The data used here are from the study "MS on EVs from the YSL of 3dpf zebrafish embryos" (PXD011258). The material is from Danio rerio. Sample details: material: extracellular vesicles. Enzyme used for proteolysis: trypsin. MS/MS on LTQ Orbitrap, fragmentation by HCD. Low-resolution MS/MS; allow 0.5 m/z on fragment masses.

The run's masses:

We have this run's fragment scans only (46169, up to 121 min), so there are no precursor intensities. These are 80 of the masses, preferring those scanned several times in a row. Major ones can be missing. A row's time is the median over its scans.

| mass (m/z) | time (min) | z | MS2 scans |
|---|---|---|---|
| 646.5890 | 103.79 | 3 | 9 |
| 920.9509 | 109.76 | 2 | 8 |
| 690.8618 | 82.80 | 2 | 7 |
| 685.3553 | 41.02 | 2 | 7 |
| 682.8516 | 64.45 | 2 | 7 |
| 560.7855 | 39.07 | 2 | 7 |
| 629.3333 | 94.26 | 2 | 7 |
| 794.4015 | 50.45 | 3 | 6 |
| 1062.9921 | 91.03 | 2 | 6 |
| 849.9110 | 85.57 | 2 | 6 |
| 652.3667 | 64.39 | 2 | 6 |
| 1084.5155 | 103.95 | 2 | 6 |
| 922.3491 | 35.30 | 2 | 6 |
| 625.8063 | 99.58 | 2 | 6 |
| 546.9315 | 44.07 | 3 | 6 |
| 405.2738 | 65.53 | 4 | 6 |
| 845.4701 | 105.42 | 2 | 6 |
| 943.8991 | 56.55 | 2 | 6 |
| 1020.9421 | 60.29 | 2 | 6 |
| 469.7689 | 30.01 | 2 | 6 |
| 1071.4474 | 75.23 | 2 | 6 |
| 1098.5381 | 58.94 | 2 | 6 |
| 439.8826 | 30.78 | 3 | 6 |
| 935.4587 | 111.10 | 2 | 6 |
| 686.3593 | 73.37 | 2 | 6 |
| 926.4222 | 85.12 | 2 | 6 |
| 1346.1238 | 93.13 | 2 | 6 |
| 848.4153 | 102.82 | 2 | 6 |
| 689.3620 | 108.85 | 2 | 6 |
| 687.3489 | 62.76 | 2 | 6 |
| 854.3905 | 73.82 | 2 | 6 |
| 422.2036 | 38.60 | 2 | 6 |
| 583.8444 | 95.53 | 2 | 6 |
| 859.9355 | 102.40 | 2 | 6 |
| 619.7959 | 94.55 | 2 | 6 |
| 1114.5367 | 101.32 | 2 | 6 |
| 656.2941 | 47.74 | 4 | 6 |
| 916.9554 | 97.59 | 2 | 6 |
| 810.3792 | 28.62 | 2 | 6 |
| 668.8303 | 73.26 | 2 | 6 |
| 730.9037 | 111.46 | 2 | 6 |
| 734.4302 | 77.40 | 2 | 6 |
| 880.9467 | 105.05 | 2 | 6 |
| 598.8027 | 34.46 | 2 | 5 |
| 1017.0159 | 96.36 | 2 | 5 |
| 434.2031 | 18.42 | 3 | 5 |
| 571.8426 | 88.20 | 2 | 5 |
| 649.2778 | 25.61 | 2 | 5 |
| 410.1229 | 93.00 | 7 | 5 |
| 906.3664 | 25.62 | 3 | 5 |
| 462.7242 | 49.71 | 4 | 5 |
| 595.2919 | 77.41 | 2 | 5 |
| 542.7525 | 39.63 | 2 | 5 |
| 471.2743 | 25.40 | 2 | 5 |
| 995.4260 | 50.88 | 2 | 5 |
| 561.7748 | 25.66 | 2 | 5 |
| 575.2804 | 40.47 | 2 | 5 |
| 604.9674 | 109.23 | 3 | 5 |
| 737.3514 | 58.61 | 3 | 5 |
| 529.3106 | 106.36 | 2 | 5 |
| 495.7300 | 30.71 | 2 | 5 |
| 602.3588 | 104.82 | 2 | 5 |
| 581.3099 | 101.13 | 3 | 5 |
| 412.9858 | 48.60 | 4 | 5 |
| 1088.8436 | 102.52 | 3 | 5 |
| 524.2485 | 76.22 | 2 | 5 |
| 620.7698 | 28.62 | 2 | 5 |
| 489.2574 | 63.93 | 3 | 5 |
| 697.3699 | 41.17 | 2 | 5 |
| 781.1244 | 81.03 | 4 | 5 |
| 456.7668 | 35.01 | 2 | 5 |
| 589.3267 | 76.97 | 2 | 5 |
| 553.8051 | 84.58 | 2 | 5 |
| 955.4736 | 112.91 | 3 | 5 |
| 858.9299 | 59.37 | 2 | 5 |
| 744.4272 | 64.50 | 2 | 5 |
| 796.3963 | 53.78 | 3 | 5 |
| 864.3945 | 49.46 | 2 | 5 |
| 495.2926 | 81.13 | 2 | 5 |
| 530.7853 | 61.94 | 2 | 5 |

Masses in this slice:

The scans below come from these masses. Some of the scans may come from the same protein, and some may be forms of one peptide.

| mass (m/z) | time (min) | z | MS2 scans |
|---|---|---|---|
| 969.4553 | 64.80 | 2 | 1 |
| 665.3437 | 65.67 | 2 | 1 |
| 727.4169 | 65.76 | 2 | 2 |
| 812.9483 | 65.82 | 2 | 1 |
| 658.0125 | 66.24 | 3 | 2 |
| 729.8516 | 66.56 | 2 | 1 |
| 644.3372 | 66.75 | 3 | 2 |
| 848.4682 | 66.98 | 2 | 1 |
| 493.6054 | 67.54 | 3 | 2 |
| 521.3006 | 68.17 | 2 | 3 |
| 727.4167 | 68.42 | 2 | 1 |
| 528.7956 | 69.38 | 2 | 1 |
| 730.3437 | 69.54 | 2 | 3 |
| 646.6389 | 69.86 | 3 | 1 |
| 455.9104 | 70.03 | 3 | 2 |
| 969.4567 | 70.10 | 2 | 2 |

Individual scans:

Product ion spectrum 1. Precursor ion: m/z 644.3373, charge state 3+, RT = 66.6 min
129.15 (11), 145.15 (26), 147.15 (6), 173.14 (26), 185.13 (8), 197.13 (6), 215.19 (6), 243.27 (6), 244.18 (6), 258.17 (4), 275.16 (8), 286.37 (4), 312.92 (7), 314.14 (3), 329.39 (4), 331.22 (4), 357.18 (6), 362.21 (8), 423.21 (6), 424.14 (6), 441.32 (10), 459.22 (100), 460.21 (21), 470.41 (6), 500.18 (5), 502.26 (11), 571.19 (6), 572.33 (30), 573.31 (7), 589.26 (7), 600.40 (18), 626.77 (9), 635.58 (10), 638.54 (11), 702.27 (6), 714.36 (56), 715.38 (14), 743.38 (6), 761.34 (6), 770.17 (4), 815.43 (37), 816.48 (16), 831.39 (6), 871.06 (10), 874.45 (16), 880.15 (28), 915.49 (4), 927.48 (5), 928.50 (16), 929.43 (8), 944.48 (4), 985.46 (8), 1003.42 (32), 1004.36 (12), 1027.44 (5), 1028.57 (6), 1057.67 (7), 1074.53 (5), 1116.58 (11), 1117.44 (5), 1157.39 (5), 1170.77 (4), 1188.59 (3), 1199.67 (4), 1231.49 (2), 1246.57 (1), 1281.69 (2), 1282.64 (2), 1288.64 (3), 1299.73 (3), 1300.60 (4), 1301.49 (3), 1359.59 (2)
Interpretation: ATN(deam)SEKEIELTAALPSQK - 95%
Source protein: a variant or close relative of Vitellogenin 1 (vtg1, Q1LWN2)
Interpreted peaks: y1-H2O or y2-H2O++ (129.15), a2 (145.15), y1 (147.15), b2 (173.14), y2-NH3 (258.17), y2 (275.16), b4-H2O (357.18), y3 (362.21), y4 (459.22), y4 13C (460.21), b9++ (502.26), y5 (572.33), y5 13C (573.31), b11-H2O++ (600.40), p-H2O+++ (638.54), y7 (714.36), y7 13C (715.38), b7-H2O (743.38), b7 (761.34), y8 (815.43), y8 13C (816.48), y16-H2O++ (871.06), b8 (874.45), y16++ (880.15), y9 (928.50), y9 13C (929.43), b9-H2O (985.46), b9 (1003.42), b9 13C (1004.36), y10 (1057.67), b10 (1116.58), b10 13C (1117.44), y11 (1170.77), y12-H2O (1281.69), y12-NH3 (1282.64), b12 (1288.64), y12 (1299.73), b13 (1359.59)

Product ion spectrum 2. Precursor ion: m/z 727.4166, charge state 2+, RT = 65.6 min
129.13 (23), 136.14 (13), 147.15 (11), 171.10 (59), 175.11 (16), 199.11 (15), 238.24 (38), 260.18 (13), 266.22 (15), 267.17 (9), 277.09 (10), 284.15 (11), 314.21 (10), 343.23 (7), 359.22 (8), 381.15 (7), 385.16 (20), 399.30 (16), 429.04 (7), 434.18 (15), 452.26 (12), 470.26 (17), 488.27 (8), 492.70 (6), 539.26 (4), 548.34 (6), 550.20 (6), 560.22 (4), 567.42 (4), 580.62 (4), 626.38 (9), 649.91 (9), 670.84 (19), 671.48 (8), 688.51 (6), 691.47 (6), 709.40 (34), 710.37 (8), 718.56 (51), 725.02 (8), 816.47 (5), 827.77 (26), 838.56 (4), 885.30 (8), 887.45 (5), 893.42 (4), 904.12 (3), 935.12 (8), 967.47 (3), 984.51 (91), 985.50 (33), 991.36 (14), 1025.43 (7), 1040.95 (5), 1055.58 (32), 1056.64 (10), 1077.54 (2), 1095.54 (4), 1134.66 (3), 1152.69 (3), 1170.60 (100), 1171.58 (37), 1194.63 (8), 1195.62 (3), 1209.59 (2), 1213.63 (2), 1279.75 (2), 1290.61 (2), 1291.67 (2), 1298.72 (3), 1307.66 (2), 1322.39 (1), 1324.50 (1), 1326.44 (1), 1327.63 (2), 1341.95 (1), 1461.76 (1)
Interpretation: (ac)-IKDAPAQTVEVLK - 80% or something else - 20%
Source protein: a variant or close relative of Vitellogenin 1 (vtg1, Q1LWN2), if the peptide is right
Interpreted peaks: y1-H2O (129.13), y1 (147.15), y2 (260.18), b2-H2O (266.22), b2 (284.15), y3 (359.22), b3-H2O (381.15), b3 (399.30), b8++ (434.18), b4-H2O (452.26), b4 (470.26), y4 (488.27), y9++ (492.70), a5 (539.26), b10++ (548.34), b5-NH3 (550.20), b5 (567.42), y12++ (649.91), y6-NH3 (671.48), y6 (688.51), p-H2O++ (718.56), y7 (816.47), y8 (887.45), y9-NH3 (967.47), y9 (984.51), y9 13C (985.50), y10 (1055.58), y10 13C (1056.64), b10-H2O (1077.54), b10 (1095.54), y11-H2O (1152.69), y11 (1170.60), y11 13C (1171.58), b11 (1194.63), b11 13C (1195.62), b12-NH3 (1290.61), b12-NH3 13C (1291.67), y12 (1298.72), b12 (1307.66)

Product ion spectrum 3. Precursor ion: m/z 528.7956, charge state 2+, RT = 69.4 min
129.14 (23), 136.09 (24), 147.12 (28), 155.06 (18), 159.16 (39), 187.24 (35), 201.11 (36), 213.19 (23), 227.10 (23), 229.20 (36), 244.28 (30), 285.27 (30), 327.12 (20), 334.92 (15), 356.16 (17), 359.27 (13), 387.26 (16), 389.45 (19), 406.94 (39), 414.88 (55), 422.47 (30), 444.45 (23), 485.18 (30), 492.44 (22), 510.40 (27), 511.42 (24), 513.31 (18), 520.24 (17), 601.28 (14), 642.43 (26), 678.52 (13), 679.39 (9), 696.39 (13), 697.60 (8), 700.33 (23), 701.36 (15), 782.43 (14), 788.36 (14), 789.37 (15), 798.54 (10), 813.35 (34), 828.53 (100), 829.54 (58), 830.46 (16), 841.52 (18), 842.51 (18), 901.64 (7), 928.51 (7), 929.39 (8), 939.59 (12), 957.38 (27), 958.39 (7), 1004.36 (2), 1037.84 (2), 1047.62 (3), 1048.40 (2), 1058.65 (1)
Interpretation: VEWERLPK - 99%
Source protein: a variant or close relative of Vitellogenin 1 (vtg1, Q1LWN2)
Interpreted peaks: y1-H2O (129.14), y1 (147.12), Imm-W (159.16), a2 (201.11), y2-NH3 (227.10), b2 (229.20), y2 (244.28), a3 (387.26), y6++ (414.88), y4 (513.31), y5 (642.43), b5 (700.33), b6 (813.35), y6 (828.53), y6 13C (829.54), y7-H2O (939.59), y7 (957.38), y7 13C (958.39)

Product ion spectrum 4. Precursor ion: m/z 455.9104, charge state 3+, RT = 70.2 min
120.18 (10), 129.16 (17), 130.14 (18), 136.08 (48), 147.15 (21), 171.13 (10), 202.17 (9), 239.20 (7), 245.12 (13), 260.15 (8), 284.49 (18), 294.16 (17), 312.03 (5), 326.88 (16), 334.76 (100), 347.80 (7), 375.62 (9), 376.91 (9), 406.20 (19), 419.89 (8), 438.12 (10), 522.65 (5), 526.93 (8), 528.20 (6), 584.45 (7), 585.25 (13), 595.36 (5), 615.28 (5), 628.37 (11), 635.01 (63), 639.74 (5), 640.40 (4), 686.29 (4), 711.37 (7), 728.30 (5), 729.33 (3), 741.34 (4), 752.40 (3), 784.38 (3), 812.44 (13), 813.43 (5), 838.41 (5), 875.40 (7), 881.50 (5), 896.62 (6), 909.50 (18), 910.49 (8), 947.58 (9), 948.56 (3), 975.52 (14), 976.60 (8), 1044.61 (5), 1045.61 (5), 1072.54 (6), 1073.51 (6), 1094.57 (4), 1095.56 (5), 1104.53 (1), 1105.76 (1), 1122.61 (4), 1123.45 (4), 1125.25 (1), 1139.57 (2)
Interpretation: PTDRPLASAYFK - 99%
Source protein: a variant or close relative of Vitellogenin 1 (vtg1, Q1LWN2)
Interpreted peaks: Imm-F (120.18), y1-H2O (129.16), y1-NH3 (130.14), Imm-Y (136.08), y1 (147.15), a2 (171.13), b5++ (284.49), y2 (294.16), y6-H2O++ (334.76), b8++ (419.89), y9++ (526.93), y10++ (584.45), y5 (615.28), y11++ (635.01), y6 (686.29), b8 (838.41), y8 (896.62), b9 (909.50), b9 13C (910.49), b10 (1072.54)

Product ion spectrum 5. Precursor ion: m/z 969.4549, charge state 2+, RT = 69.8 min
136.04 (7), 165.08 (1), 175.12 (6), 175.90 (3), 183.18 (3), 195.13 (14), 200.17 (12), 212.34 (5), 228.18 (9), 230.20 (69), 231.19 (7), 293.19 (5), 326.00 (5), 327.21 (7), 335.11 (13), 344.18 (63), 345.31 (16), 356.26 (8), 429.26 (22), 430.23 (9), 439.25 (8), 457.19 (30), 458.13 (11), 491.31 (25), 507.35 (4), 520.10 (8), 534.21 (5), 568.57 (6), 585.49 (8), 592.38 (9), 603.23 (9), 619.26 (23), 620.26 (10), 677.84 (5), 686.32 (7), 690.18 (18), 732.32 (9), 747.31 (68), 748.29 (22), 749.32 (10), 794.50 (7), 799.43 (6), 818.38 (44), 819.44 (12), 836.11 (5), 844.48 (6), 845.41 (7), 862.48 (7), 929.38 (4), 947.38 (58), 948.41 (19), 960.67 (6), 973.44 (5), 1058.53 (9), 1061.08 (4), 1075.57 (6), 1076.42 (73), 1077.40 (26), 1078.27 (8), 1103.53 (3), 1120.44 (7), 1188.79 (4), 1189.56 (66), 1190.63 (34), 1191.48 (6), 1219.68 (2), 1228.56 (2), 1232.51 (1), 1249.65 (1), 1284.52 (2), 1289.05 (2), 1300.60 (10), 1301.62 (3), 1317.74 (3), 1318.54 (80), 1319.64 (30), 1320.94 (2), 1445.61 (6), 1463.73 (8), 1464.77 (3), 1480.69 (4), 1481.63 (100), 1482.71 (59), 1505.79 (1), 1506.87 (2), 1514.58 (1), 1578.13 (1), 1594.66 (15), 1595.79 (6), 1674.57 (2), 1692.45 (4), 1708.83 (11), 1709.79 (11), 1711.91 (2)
Interpretation: TQNIYELQ(deam)EAGAQGVC(cam)R - 99%
Source protein: a variant or close relative of Vitellogenin 1 (vtg1, Q1LWN2)
Interpreted peaks: Imm-Y (136.04), y1 (175.12), b2 (230.20), b3-H2O (326.00), b3-NH3 (327.21), y2 (335.11), b3 (344.18), a4 (429.26), b4-H2O (439.25), b4 (457.19), b4 13C (458.13), y4 (491.31), a5 (592.38), b5-NH3 (603.23), y5 (619.26), b5 (620.26), y6 (690.18), b6-NH3 (732.32), y7 (747.31), y7 13C (748.29), b6 (749.32), y8 (818.38), y8 13C (819.44), b7-H2O (844.48), b7-NH3 (845.41), b7 (862.48), y9-H2O (929.38), y9 (947.38), y9 13C (948.41), b8-H2O (973.44), y10 (1076.42), y10 13C (1077.40), b9-NH3 (1103.53), b9 (1120.44), y11 (1189.56), y11 13C (1190.63), b10 (1191.48), y12-H2O (1300.60), y12 (1318.54), y13-H2O (1463.73), y13-H2O 13C (1464.77), y13 (1481.63), y13 13C (1482.71), y14 (1594.66), y14 13C (1595.79), y15 (1708.83), y15 13C (1709.79)

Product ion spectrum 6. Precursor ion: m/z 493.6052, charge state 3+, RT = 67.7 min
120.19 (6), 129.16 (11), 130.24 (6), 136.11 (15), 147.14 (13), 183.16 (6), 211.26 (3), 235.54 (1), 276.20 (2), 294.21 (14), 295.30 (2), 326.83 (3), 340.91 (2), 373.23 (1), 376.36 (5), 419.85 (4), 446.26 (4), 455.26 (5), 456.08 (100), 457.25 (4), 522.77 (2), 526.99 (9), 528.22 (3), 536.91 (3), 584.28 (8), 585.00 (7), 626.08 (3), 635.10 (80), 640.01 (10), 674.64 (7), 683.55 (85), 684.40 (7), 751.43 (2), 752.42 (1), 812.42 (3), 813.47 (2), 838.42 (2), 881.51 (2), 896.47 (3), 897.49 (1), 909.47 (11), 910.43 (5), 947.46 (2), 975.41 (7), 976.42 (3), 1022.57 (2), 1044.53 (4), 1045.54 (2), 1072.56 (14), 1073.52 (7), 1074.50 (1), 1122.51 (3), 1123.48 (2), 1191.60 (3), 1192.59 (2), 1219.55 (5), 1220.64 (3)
Compared with scan 4, the neutral mass is about 113.08 Da heavier. Shared peaks include scan 4's y1, y2, y8, y9++ and y11++. Moved by the same mass, divided by the ion's charge: scan 4's b5++ to 340.91 (b6++ here), b9 to 1022.57 (b10 here).
Interpretation: LPTDRPLASAYFK - 98%
Source protein: a variant or close relative of Vitellogenin 1 (vtg1, Q1LWN2)
Interpreted peaks: Imm-F (120.19), y1-H2O (129.16), Imm-Y (136.11), y1 (147.14), a2 (183.16), b2 (211.26), y2-H2O (276.20), y2 (294.21), b6++ (340.91), y12+++ (456.08), y9++ (526.99), y10++ or b11-H2O++ (584.28), y11++ (635.10), y12++ (683.55), y8 (896.47), y8 13C (897.49), b10 (1022.57)

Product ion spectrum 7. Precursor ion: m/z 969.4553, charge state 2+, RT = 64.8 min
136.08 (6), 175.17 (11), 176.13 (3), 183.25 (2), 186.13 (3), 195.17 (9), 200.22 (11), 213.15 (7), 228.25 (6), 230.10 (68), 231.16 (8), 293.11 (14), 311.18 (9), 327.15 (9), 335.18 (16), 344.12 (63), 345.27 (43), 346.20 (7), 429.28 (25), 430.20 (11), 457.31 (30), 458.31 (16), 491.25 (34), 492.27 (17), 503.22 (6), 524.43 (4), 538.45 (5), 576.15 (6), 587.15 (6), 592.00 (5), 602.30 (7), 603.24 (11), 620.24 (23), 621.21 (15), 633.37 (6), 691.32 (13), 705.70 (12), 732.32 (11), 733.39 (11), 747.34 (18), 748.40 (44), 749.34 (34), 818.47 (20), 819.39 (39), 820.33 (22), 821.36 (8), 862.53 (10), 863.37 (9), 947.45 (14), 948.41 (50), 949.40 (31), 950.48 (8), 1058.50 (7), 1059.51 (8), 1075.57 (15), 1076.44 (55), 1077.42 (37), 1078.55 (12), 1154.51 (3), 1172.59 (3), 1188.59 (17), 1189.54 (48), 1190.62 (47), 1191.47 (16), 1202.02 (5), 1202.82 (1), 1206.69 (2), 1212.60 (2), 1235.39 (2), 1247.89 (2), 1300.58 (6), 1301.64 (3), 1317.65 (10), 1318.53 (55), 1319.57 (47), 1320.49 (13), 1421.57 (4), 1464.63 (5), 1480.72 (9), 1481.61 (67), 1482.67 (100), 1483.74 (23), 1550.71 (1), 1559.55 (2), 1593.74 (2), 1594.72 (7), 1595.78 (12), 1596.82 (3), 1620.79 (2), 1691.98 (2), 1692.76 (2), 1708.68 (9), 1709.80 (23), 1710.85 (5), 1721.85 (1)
Same precursor as scan 5, but 5 min earlier. A modification may sit on another residue here, which would move the fragments between the two sites. Recurring here: that scan's y2, y4, y10, y11, y12, y13, y14 and y15.
Interpretation: TQNIYELQEAGAQ(deam)GVC(cam)R - 90%
Source protein: a variant or close relative of Vitellogenin 1 (vtg1, Q1LWN2)
Interpreted peaks: Imm-Y (136.08), y1 (175.17), b2-NH3 (213.15), b2 (230.10), b3-NH3 (327.15), y2 (335.18), b3 (344.12), a4 (429.28), b4 (457.31), y4 (491.25), b5-NH3 or y5-NH3 (603.24), y5 or b5 (620.24), y6 (691.32), b6-NH3 (732.32), y7 (748.40), y8 (819.39), y8 13C (820.33), b7 (862.53), y9 (948.41), y9 13C (949.40), y10-H2O (1058.50), y10-NH3 (1059.51), y10 (1076.44), y10 13C (1077.42), y11 (1189.54), y12 (1318.53), y12 13C (1319.57), y13-NH3 (1464.63), y13 (1481.61), y14 (1594.72), y15 (1708.68)

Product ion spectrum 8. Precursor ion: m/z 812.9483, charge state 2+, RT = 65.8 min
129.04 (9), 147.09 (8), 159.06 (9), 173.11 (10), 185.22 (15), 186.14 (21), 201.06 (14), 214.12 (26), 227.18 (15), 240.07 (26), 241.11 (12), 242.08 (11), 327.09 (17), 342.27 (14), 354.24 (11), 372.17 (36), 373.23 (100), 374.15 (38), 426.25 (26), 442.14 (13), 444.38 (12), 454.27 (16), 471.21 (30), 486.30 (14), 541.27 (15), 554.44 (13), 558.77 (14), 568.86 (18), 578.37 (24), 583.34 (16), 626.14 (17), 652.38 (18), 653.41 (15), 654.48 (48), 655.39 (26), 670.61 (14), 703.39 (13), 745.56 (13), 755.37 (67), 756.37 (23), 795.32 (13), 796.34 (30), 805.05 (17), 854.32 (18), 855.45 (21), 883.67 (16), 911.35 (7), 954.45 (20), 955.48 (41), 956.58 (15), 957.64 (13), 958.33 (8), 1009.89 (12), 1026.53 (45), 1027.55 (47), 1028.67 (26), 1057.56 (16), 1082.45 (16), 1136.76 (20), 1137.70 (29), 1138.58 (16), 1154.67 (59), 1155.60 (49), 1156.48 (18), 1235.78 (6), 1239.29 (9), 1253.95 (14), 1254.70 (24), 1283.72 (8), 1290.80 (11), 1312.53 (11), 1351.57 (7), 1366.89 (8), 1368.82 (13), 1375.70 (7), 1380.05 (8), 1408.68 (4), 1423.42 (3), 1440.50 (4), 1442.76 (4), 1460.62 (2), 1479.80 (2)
Interpretation: ASVNVQATVTPALPEK - 99%
Source protein: a variant or close relative of Vitellogenin 1 (vtg1, Q1LWN2)
Interpreted peaks: y1-H2O (129.04), y1 (147.09), b2 (159.06), b3-H2O (240.07), b4-H2O (354.24), b4 (372.17), y3 (373.23), b5-NH3 (454.27), b5 (471.21), y4 (486.30), b7-H2O (652.38), y6 (654.48), y6 13C (655.39), y7 (755.37), y7 13C (756.37), b10-NH3 (954.45), y9 (955.48), y9 13C (956.58), y10 (1026.53), y11 (1154.67), y11 13C (1155.60), b15-H2O (1460.62)

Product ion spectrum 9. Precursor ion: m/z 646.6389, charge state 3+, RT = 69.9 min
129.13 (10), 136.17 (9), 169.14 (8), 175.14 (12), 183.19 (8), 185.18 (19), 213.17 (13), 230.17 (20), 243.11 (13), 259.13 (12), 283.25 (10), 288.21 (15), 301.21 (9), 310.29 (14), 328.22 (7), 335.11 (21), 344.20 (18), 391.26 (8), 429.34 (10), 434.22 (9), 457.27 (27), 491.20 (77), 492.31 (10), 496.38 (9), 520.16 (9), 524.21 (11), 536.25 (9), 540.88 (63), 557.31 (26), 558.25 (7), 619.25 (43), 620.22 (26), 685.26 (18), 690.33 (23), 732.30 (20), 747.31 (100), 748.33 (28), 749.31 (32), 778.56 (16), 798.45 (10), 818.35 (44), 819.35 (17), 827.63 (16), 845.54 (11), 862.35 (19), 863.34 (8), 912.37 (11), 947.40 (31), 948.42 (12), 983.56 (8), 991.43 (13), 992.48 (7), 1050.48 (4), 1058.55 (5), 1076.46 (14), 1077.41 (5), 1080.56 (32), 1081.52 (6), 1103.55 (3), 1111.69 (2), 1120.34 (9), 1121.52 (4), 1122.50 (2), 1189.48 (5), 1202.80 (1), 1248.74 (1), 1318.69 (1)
The same neutral mass as scan 5, at another charge and at about the same time. Recurring here: scan 5's y5, y6, y7, y8, y9, y10, y11 and y12.
Interpretation: TQNIYELQ(deam)EAGAQGVC(cam)R - 98%
Source protein: a variant or close relative of Vitellogenin 1 (vtg1, Q1LWN2)
Interpreted peaks: Imm-Y (136.17), y1 (175.14), b2 (230.17), y5++ (310.29), y2 (335.11), b3 (344.20), y3 (434.22), b4 (457.27), y4 (491.20), y4 13C (492.31), b8++ (496.38), y5 (619.25), y6 (690.33), b6-NH3 or y13-H2O++ (732.30), y7 (747.31), y7 13C (748.33), b6 (749.31), y8 (818.35), y8 13C (819.35), b7 (862.35), b7 13C (863.34), y9 (947.40), y9 13C (948.42), b8 (991.43), b8 13C (992.48), y10-H2O (1058.55), y10 (1076.46), y10 13C (1077.41), b9-NH3 (1103.55), b9 (1120.34), b9 13C (1121.52), y11 (1189.48), b11 (1248.74), y12 (1318.69)

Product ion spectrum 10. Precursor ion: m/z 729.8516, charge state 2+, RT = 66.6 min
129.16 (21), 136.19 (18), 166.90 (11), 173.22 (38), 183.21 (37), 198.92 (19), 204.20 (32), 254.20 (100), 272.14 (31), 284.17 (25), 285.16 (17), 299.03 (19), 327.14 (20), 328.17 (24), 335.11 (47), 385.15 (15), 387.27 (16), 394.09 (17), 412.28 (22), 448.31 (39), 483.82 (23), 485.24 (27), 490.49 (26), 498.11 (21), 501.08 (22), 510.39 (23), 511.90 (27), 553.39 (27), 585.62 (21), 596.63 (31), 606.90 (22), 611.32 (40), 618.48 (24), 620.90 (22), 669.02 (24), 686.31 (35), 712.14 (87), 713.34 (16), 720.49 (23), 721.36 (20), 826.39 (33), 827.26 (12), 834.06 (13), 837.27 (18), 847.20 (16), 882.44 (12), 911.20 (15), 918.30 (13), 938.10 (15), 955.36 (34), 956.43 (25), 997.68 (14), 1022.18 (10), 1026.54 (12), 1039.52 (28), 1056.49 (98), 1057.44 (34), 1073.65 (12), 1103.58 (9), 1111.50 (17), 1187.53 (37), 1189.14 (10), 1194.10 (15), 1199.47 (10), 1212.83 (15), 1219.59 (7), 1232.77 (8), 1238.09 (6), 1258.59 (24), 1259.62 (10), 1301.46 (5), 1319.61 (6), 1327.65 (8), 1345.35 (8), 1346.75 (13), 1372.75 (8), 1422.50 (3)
Interpretation: LSAMTENTYLM(cam)K - 60% or LSAMTENTYLMK(cam) - 15% or something else - 25%
Source protein: a variant or close relative of Vitellogenin 1 (vtg1, Q1LWN2), if the peptide is right
Interpreted peaks, assuming the first: y1-H2O (129.16), Imm-Y (136.19), a2 (173.22), b3-H2O (254.20), b3 (272.14), y2 (335.11), b4-H2O (385.15), y3 (448.31), y4 (611.32), y6 (826.39), y6 13C (827.26), y7 (955.36), y7 13C (956.43), y8 (1056.49), y8 13C (1057.44), y9 (1187.53), y10 (1258.59), y10 13C (1259.62)

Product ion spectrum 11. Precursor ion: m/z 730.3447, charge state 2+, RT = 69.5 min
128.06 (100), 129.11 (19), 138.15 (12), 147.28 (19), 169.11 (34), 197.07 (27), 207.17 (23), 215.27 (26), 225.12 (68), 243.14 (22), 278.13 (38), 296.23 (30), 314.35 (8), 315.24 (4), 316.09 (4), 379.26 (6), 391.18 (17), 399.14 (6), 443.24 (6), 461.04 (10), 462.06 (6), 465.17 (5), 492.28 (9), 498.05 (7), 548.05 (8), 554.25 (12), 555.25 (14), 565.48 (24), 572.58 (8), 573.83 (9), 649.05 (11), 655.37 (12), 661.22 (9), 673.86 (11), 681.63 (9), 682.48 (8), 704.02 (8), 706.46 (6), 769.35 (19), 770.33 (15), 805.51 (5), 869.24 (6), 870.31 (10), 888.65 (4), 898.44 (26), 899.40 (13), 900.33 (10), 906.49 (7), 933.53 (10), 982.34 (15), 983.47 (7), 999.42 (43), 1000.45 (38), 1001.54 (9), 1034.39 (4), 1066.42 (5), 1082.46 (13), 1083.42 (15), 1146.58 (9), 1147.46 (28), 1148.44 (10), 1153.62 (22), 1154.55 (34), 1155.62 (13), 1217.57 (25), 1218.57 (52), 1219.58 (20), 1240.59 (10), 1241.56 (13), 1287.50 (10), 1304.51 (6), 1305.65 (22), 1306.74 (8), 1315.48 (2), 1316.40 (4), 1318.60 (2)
Interpretation: (ac)-LSAM(ox)TENTYLMK - 75% or something else - 25%
Source protein: a variant or close relative of Vitellogenin 1 (vtg1, Q1LWN2), if the peptide is right
Interpreted peaks: a1 (128.06), a2 (215.27), b2-H2O (225.12), b2 (243.14), y2 (278.13), b3-H2O (296.23), b3 (314.35), y3 (391.18), b4-H2O (443.24), y4 (554.25), y9++ (573.83), y5 (655.37), y6 (769.35), b7 (805.51), y7 (898.44), y7 13C (899.40), b8 (906.49), y8 (999.42), y9 (1146.58), a10 (1154.55), y10 (1217.57), y11 (1304.51)

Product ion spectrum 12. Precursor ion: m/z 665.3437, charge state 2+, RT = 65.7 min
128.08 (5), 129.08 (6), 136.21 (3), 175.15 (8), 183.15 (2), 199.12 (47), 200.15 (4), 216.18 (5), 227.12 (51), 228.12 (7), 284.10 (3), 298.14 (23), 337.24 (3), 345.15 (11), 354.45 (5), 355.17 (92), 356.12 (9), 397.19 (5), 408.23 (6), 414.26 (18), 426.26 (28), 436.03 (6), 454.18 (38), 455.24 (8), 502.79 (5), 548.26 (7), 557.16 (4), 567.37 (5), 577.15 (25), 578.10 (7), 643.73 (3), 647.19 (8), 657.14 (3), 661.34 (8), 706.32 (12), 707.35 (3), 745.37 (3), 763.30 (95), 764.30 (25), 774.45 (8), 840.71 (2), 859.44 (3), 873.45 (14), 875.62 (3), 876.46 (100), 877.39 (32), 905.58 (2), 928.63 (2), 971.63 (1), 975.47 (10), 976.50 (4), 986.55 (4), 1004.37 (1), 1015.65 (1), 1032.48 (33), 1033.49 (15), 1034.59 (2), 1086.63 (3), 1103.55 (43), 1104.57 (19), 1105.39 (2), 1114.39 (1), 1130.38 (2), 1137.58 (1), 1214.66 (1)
Interpretation: (+26)-AEAGVLGEYPAAR - 85% or something else - 15%
Source protein: a variant or close relative of Vitellogenin 1 (vtg1, Q1LWN2)
Interpreted peaks: y1 (175.15), a2 (199.12), b2 (227.12), b3 (298.14), b4-H2O (337.24), y6-H2O++ or y6-NH3++ (345.15), b4 (355.17), b4 13C (356.12), y4-NH3 (397.19), y4 (414.26), a5 (426.26), b5 (454.18), b5 13C (455.24), b6 (567.37), y5 (577.15), y5 13C (578.10), y6 (706.32), y6 13C (707.35), y7-H2O (745.37), y7 (763.30), y7 13C (764.30), y8-NH3 (859.44), y8 (876.46), y8 13C (877.39), y9 (975.47), y9 13C (976.50), y10 (1032.48), y10 13C (1033.49), y11-NH3 (1086.63), y11 (1103.55), y11 13C (1104.57), b12-H2O (1137.58), y12-H2O (1214.66)

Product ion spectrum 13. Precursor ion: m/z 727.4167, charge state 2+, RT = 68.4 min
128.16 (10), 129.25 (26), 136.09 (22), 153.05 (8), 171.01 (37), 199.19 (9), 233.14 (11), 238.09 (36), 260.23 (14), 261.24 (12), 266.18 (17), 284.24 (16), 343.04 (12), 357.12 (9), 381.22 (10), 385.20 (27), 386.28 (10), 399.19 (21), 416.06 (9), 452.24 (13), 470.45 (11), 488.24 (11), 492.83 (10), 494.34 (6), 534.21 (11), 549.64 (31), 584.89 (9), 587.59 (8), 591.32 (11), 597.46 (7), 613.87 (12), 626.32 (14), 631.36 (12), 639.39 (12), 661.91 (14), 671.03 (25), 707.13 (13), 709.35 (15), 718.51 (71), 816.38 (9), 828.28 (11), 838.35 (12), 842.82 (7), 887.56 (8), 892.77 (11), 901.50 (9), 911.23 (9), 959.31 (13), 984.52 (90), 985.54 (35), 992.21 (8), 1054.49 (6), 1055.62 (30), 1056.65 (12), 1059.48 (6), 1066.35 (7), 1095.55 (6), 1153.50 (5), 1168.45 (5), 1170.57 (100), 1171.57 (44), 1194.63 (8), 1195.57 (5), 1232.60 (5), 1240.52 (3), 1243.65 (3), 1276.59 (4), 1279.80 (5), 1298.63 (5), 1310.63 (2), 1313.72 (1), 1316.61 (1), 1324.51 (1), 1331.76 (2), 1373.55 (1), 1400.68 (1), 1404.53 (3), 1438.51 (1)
Interpretation: (ac)-IKDAPAQTVEVLK - 65% or IK(ac)DAPAQTVEVLK - 15% or something else - 20%
Source protein: a variant or close relative of Vitellogenin 1 (vtg1, Q1LWN2), if the peptide is right
Interpreted peaks, assuming the first: a1 (128.16), y2 (260.23), b2-H2O (266.18), b2 (284.24), b3-H2O (381.22), b3 (399.19), b4-H2O (452.24), y4 (488.24), y9++ (492.83), p-H2O++ (718.51), y7 (816.38), y8 (887.56), y9 (984.52), y9 13C (985.54), y10 (1055.62), y10 13C (1056.65), b10 (1095.55), y11-NH3 (1153.50), y11 (1170.57), y11 13C (1171.57), b11 (1194.63), b11 13C (1195.57), a12 (1279.80), y12 (1298.63)

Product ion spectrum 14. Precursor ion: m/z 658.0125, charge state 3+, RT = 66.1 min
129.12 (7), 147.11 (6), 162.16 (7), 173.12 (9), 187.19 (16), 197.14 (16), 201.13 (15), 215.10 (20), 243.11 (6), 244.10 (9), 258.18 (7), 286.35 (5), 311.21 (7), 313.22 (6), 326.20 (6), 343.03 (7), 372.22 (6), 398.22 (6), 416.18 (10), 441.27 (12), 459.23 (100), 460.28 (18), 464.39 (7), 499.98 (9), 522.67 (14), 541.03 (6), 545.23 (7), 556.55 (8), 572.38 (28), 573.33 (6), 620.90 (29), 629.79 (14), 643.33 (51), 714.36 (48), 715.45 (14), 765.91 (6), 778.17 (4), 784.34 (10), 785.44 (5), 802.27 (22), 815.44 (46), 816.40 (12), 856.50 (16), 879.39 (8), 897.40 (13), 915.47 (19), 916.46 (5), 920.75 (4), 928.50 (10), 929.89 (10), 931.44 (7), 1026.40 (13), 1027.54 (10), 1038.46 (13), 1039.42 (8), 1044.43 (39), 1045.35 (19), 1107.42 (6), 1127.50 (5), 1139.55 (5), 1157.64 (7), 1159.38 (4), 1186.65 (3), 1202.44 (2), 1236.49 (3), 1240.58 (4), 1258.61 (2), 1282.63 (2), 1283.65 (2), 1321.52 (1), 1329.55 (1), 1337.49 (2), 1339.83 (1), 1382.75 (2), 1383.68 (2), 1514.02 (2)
Against scan 1, the neutral mass is about 41.03 Da heavier. The peaks in common include that scan's y1, y4, y5, y7, y8 and y9. Shifted by that mass, divided by the ion's charge: that scan's b7 to 802.27, b8 to 915.47, b9 to 1044.43, b9++ to 522.67, b10 to 1157.64.
Interpretation: (ac)-ATNSEKEIELTAALPSQK - 70% or something else - 30%
Source protein: a variant or close relative of Vitellogenin 1 (vtg1, Q1LWN2), if the peptide is right
Interpreted peaks: y1-H2O (129.12), y1 (147.11), b2-H2O (197.14), b2 (215.10), y2-NH3 (258.18), b4-H2O (398.22), b4 (416.18), y4-H2O (441.27), y4 (459.23), y4 13C (460.28), b9++ (522.67), b5 (545.23), y5 (572.38), y5 13C (573.33), b11-H2O++ (620.90), b11++ (629.79), y6 (643.33), y7 (714.36), y7 13C (715.45), b7-H2O (784.34), b7-H2O 13C (785.44), b7 (802.27), y8 (815.44), y8 13C (816.40), y16++ (879.39), b8-H2O (897.40), b8 (915.47), b8 13C (916.46), y9 (928.50), y17++ (929.89), b9-H2O (1026.40), b9-H2O 13C (1027.54), b9 (1044.43), b9 13C (1045.35), b10-H2O (1139.55), b10 (1157.64), b11-H2O (1240.58), b11 (1258.61), y12-NH3 (1282.63), y12-NH3 13C (1283.65), b12 (1329.55), b13-NH3 (1383.68)

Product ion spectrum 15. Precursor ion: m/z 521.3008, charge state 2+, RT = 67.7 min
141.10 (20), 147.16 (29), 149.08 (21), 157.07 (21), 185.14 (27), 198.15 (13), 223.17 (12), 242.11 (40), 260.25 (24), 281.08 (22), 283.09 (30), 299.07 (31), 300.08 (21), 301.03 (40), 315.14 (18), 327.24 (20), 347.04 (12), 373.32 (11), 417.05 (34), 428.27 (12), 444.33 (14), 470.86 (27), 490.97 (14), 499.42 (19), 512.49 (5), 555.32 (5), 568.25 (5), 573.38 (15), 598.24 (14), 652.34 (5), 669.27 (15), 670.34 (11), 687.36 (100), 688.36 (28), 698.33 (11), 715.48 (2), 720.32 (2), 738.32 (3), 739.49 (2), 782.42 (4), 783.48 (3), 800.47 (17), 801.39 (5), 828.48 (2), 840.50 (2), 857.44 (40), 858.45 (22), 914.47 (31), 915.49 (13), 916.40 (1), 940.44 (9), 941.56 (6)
Interpretation: (+26)-TGGINEALLK - 60% or something else - 40%
Source protein: a variant or close relative of Vitellogenin 1 (vtg1, Q1LWN2), if the peptide is right
Interpreted peaks: y1 (147.16), a2 (157.07), b2 (185.14), b3 (242.11), y2 (260.25), a4 (327.24), y3 (373.32), y4 (444.33), p-H2O++ (512.49), y5-H2O (555.32), y5 (573.38), b6 (598.24), b7-NH3 (652.34), b7 (669.27), y6 (687.36), y6 13C (688.36), y7 (800.47), y7 13C (801.39), y8-NH3 (840.50), y8 (857.44), y8 13C (858.45), y9 (914.47), y9 13C (915.49)

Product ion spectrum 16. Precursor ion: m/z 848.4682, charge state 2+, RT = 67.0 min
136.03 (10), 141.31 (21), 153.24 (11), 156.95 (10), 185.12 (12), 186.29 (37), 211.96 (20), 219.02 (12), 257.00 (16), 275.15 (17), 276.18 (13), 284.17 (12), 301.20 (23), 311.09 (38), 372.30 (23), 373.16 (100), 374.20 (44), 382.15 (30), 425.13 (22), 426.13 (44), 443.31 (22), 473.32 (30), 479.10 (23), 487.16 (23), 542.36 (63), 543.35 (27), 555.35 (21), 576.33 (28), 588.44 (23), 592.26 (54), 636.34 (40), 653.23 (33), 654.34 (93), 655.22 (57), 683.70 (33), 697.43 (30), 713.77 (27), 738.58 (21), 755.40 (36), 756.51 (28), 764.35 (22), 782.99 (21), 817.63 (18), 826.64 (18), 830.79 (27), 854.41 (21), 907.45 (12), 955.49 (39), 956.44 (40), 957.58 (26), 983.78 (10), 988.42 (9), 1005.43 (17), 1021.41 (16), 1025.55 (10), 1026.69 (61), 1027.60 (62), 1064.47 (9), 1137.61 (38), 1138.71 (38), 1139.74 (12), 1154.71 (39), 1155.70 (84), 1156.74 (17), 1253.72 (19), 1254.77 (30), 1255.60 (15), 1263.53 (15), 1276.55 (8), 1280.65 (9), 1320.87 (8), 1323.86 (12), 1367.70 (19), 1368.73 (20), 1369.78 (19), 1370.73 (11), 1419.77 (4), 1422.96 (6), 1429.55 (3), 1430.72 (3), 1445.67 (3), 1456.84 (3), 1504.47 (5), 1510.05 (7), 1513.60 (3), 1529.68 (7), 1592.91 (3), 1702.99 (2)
Compared with scan 8, this peptide measures about 71.04 Da heavier. Shared peaks include that scan's y3, y6, y7, y9, y10 and y11. Moved by the same mass: that scan's b4 to 443.31 (b5 here), b5 to 542.36 (b6 here).
Interpretation: AASVNVQATVTPALPEK - 99%
Source protein: a variant or close relative of Vitellogenin 1 (vtg1, Q1LWN2)
Interpreted peaks: a4 (301.20), b4-H2O (311.09), y3 (373.16), b5-H2O (425.13), b5-NH3 (426.13), b5 (443.31), b6 (542.36), b6 13C (543.35), y6-H2O (636.34), b7-NH3 (653.23), y6 (654.34), y7 (755.40), y8 (854.41), y9 (955.49), b11-NH3 (1025.55), y10 (1026.69), y11-NH3 (1137.61), y11 (1154.71), y12 (1253.72), y13 (1367.70), y13 13C (1368.73)

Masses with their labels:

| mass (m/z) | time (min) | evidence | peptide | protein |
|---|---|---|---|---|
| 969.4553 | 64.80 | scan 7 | TQNIYELQEAGAQ(deam)GVC(cam)R | a variant or close relative of vtg1 |
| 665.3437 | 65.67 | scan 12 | (+26)-AEAGVLGEYPAAR | a variant or close relative of vtg1 |
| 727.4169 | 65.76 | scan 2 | (ac)-IKDAPAQTVEVLK (uncertain) | a variant or close relative of vtg1, if the peptide is right |
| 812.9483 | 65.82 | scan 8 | ASVNVQATVTPALPEK | a variant or close relative of vtg1 |
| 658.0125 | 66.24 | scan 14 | (ac)-ATNSEKEIELTAALPSQK (uncertain) | a variant or close relative of vtg1, if the peptide is right |
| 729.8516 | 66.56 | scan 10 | LSAMTENTYLM(cam)K (uncertain) | a variant or close relative of vtg1, if the peptide is right |
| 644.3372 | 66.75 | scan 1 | ATN(deam)SEKEIELTAALPSQK | a variant or close relative of vtg1 |
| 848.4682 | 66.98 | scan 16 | AASVNVQATVTPALPEK | a variant or close relative of vtg1 |
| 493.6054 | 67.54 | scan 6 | LPTDRPLASAYFK | a variant or close relative of vtg1 |
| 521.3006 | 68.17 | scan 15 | (+26)-TGGINEALLK (uncertain) | a variant or close relative of vtg1, if the peptide is right |
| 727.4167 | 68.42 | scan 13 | (ac)-IKDAPAQTVEVLK (uncertain) | a variant or close relative of vtg1, if the peptide is right |
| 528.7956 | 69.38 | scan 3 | VEWERLPK | a variant or close relative of vtg1 |
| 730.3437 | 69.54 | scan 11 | (ac)-LSAM(ox)TENTYLMK (uncertain) | a variant or close relative of vtg1, if the peptide is right |
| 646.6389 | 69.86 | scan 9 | TQNIYELQ(deam)EAGAQGVC(cam)R | a variant or close relative of vtg1 |
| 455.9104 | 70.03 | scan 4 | PTDRPLASAYFK | a variant or close relative of vtg1 |
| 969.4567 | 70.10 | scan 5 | TQNIYELQ(deam)EAGAQGVC(cam)R | a variant or close relative of vtg1 |

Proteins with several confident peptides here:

- Scans 1, 3, 4, 5, 6, 7, 8, 9, 12 and 16: 8 peptides of Vitellogenin 1 (vtg1, Q1LWN2) or of its close relatives. Scans 2, 10, 11, 13, 14 and 15 may belong here too.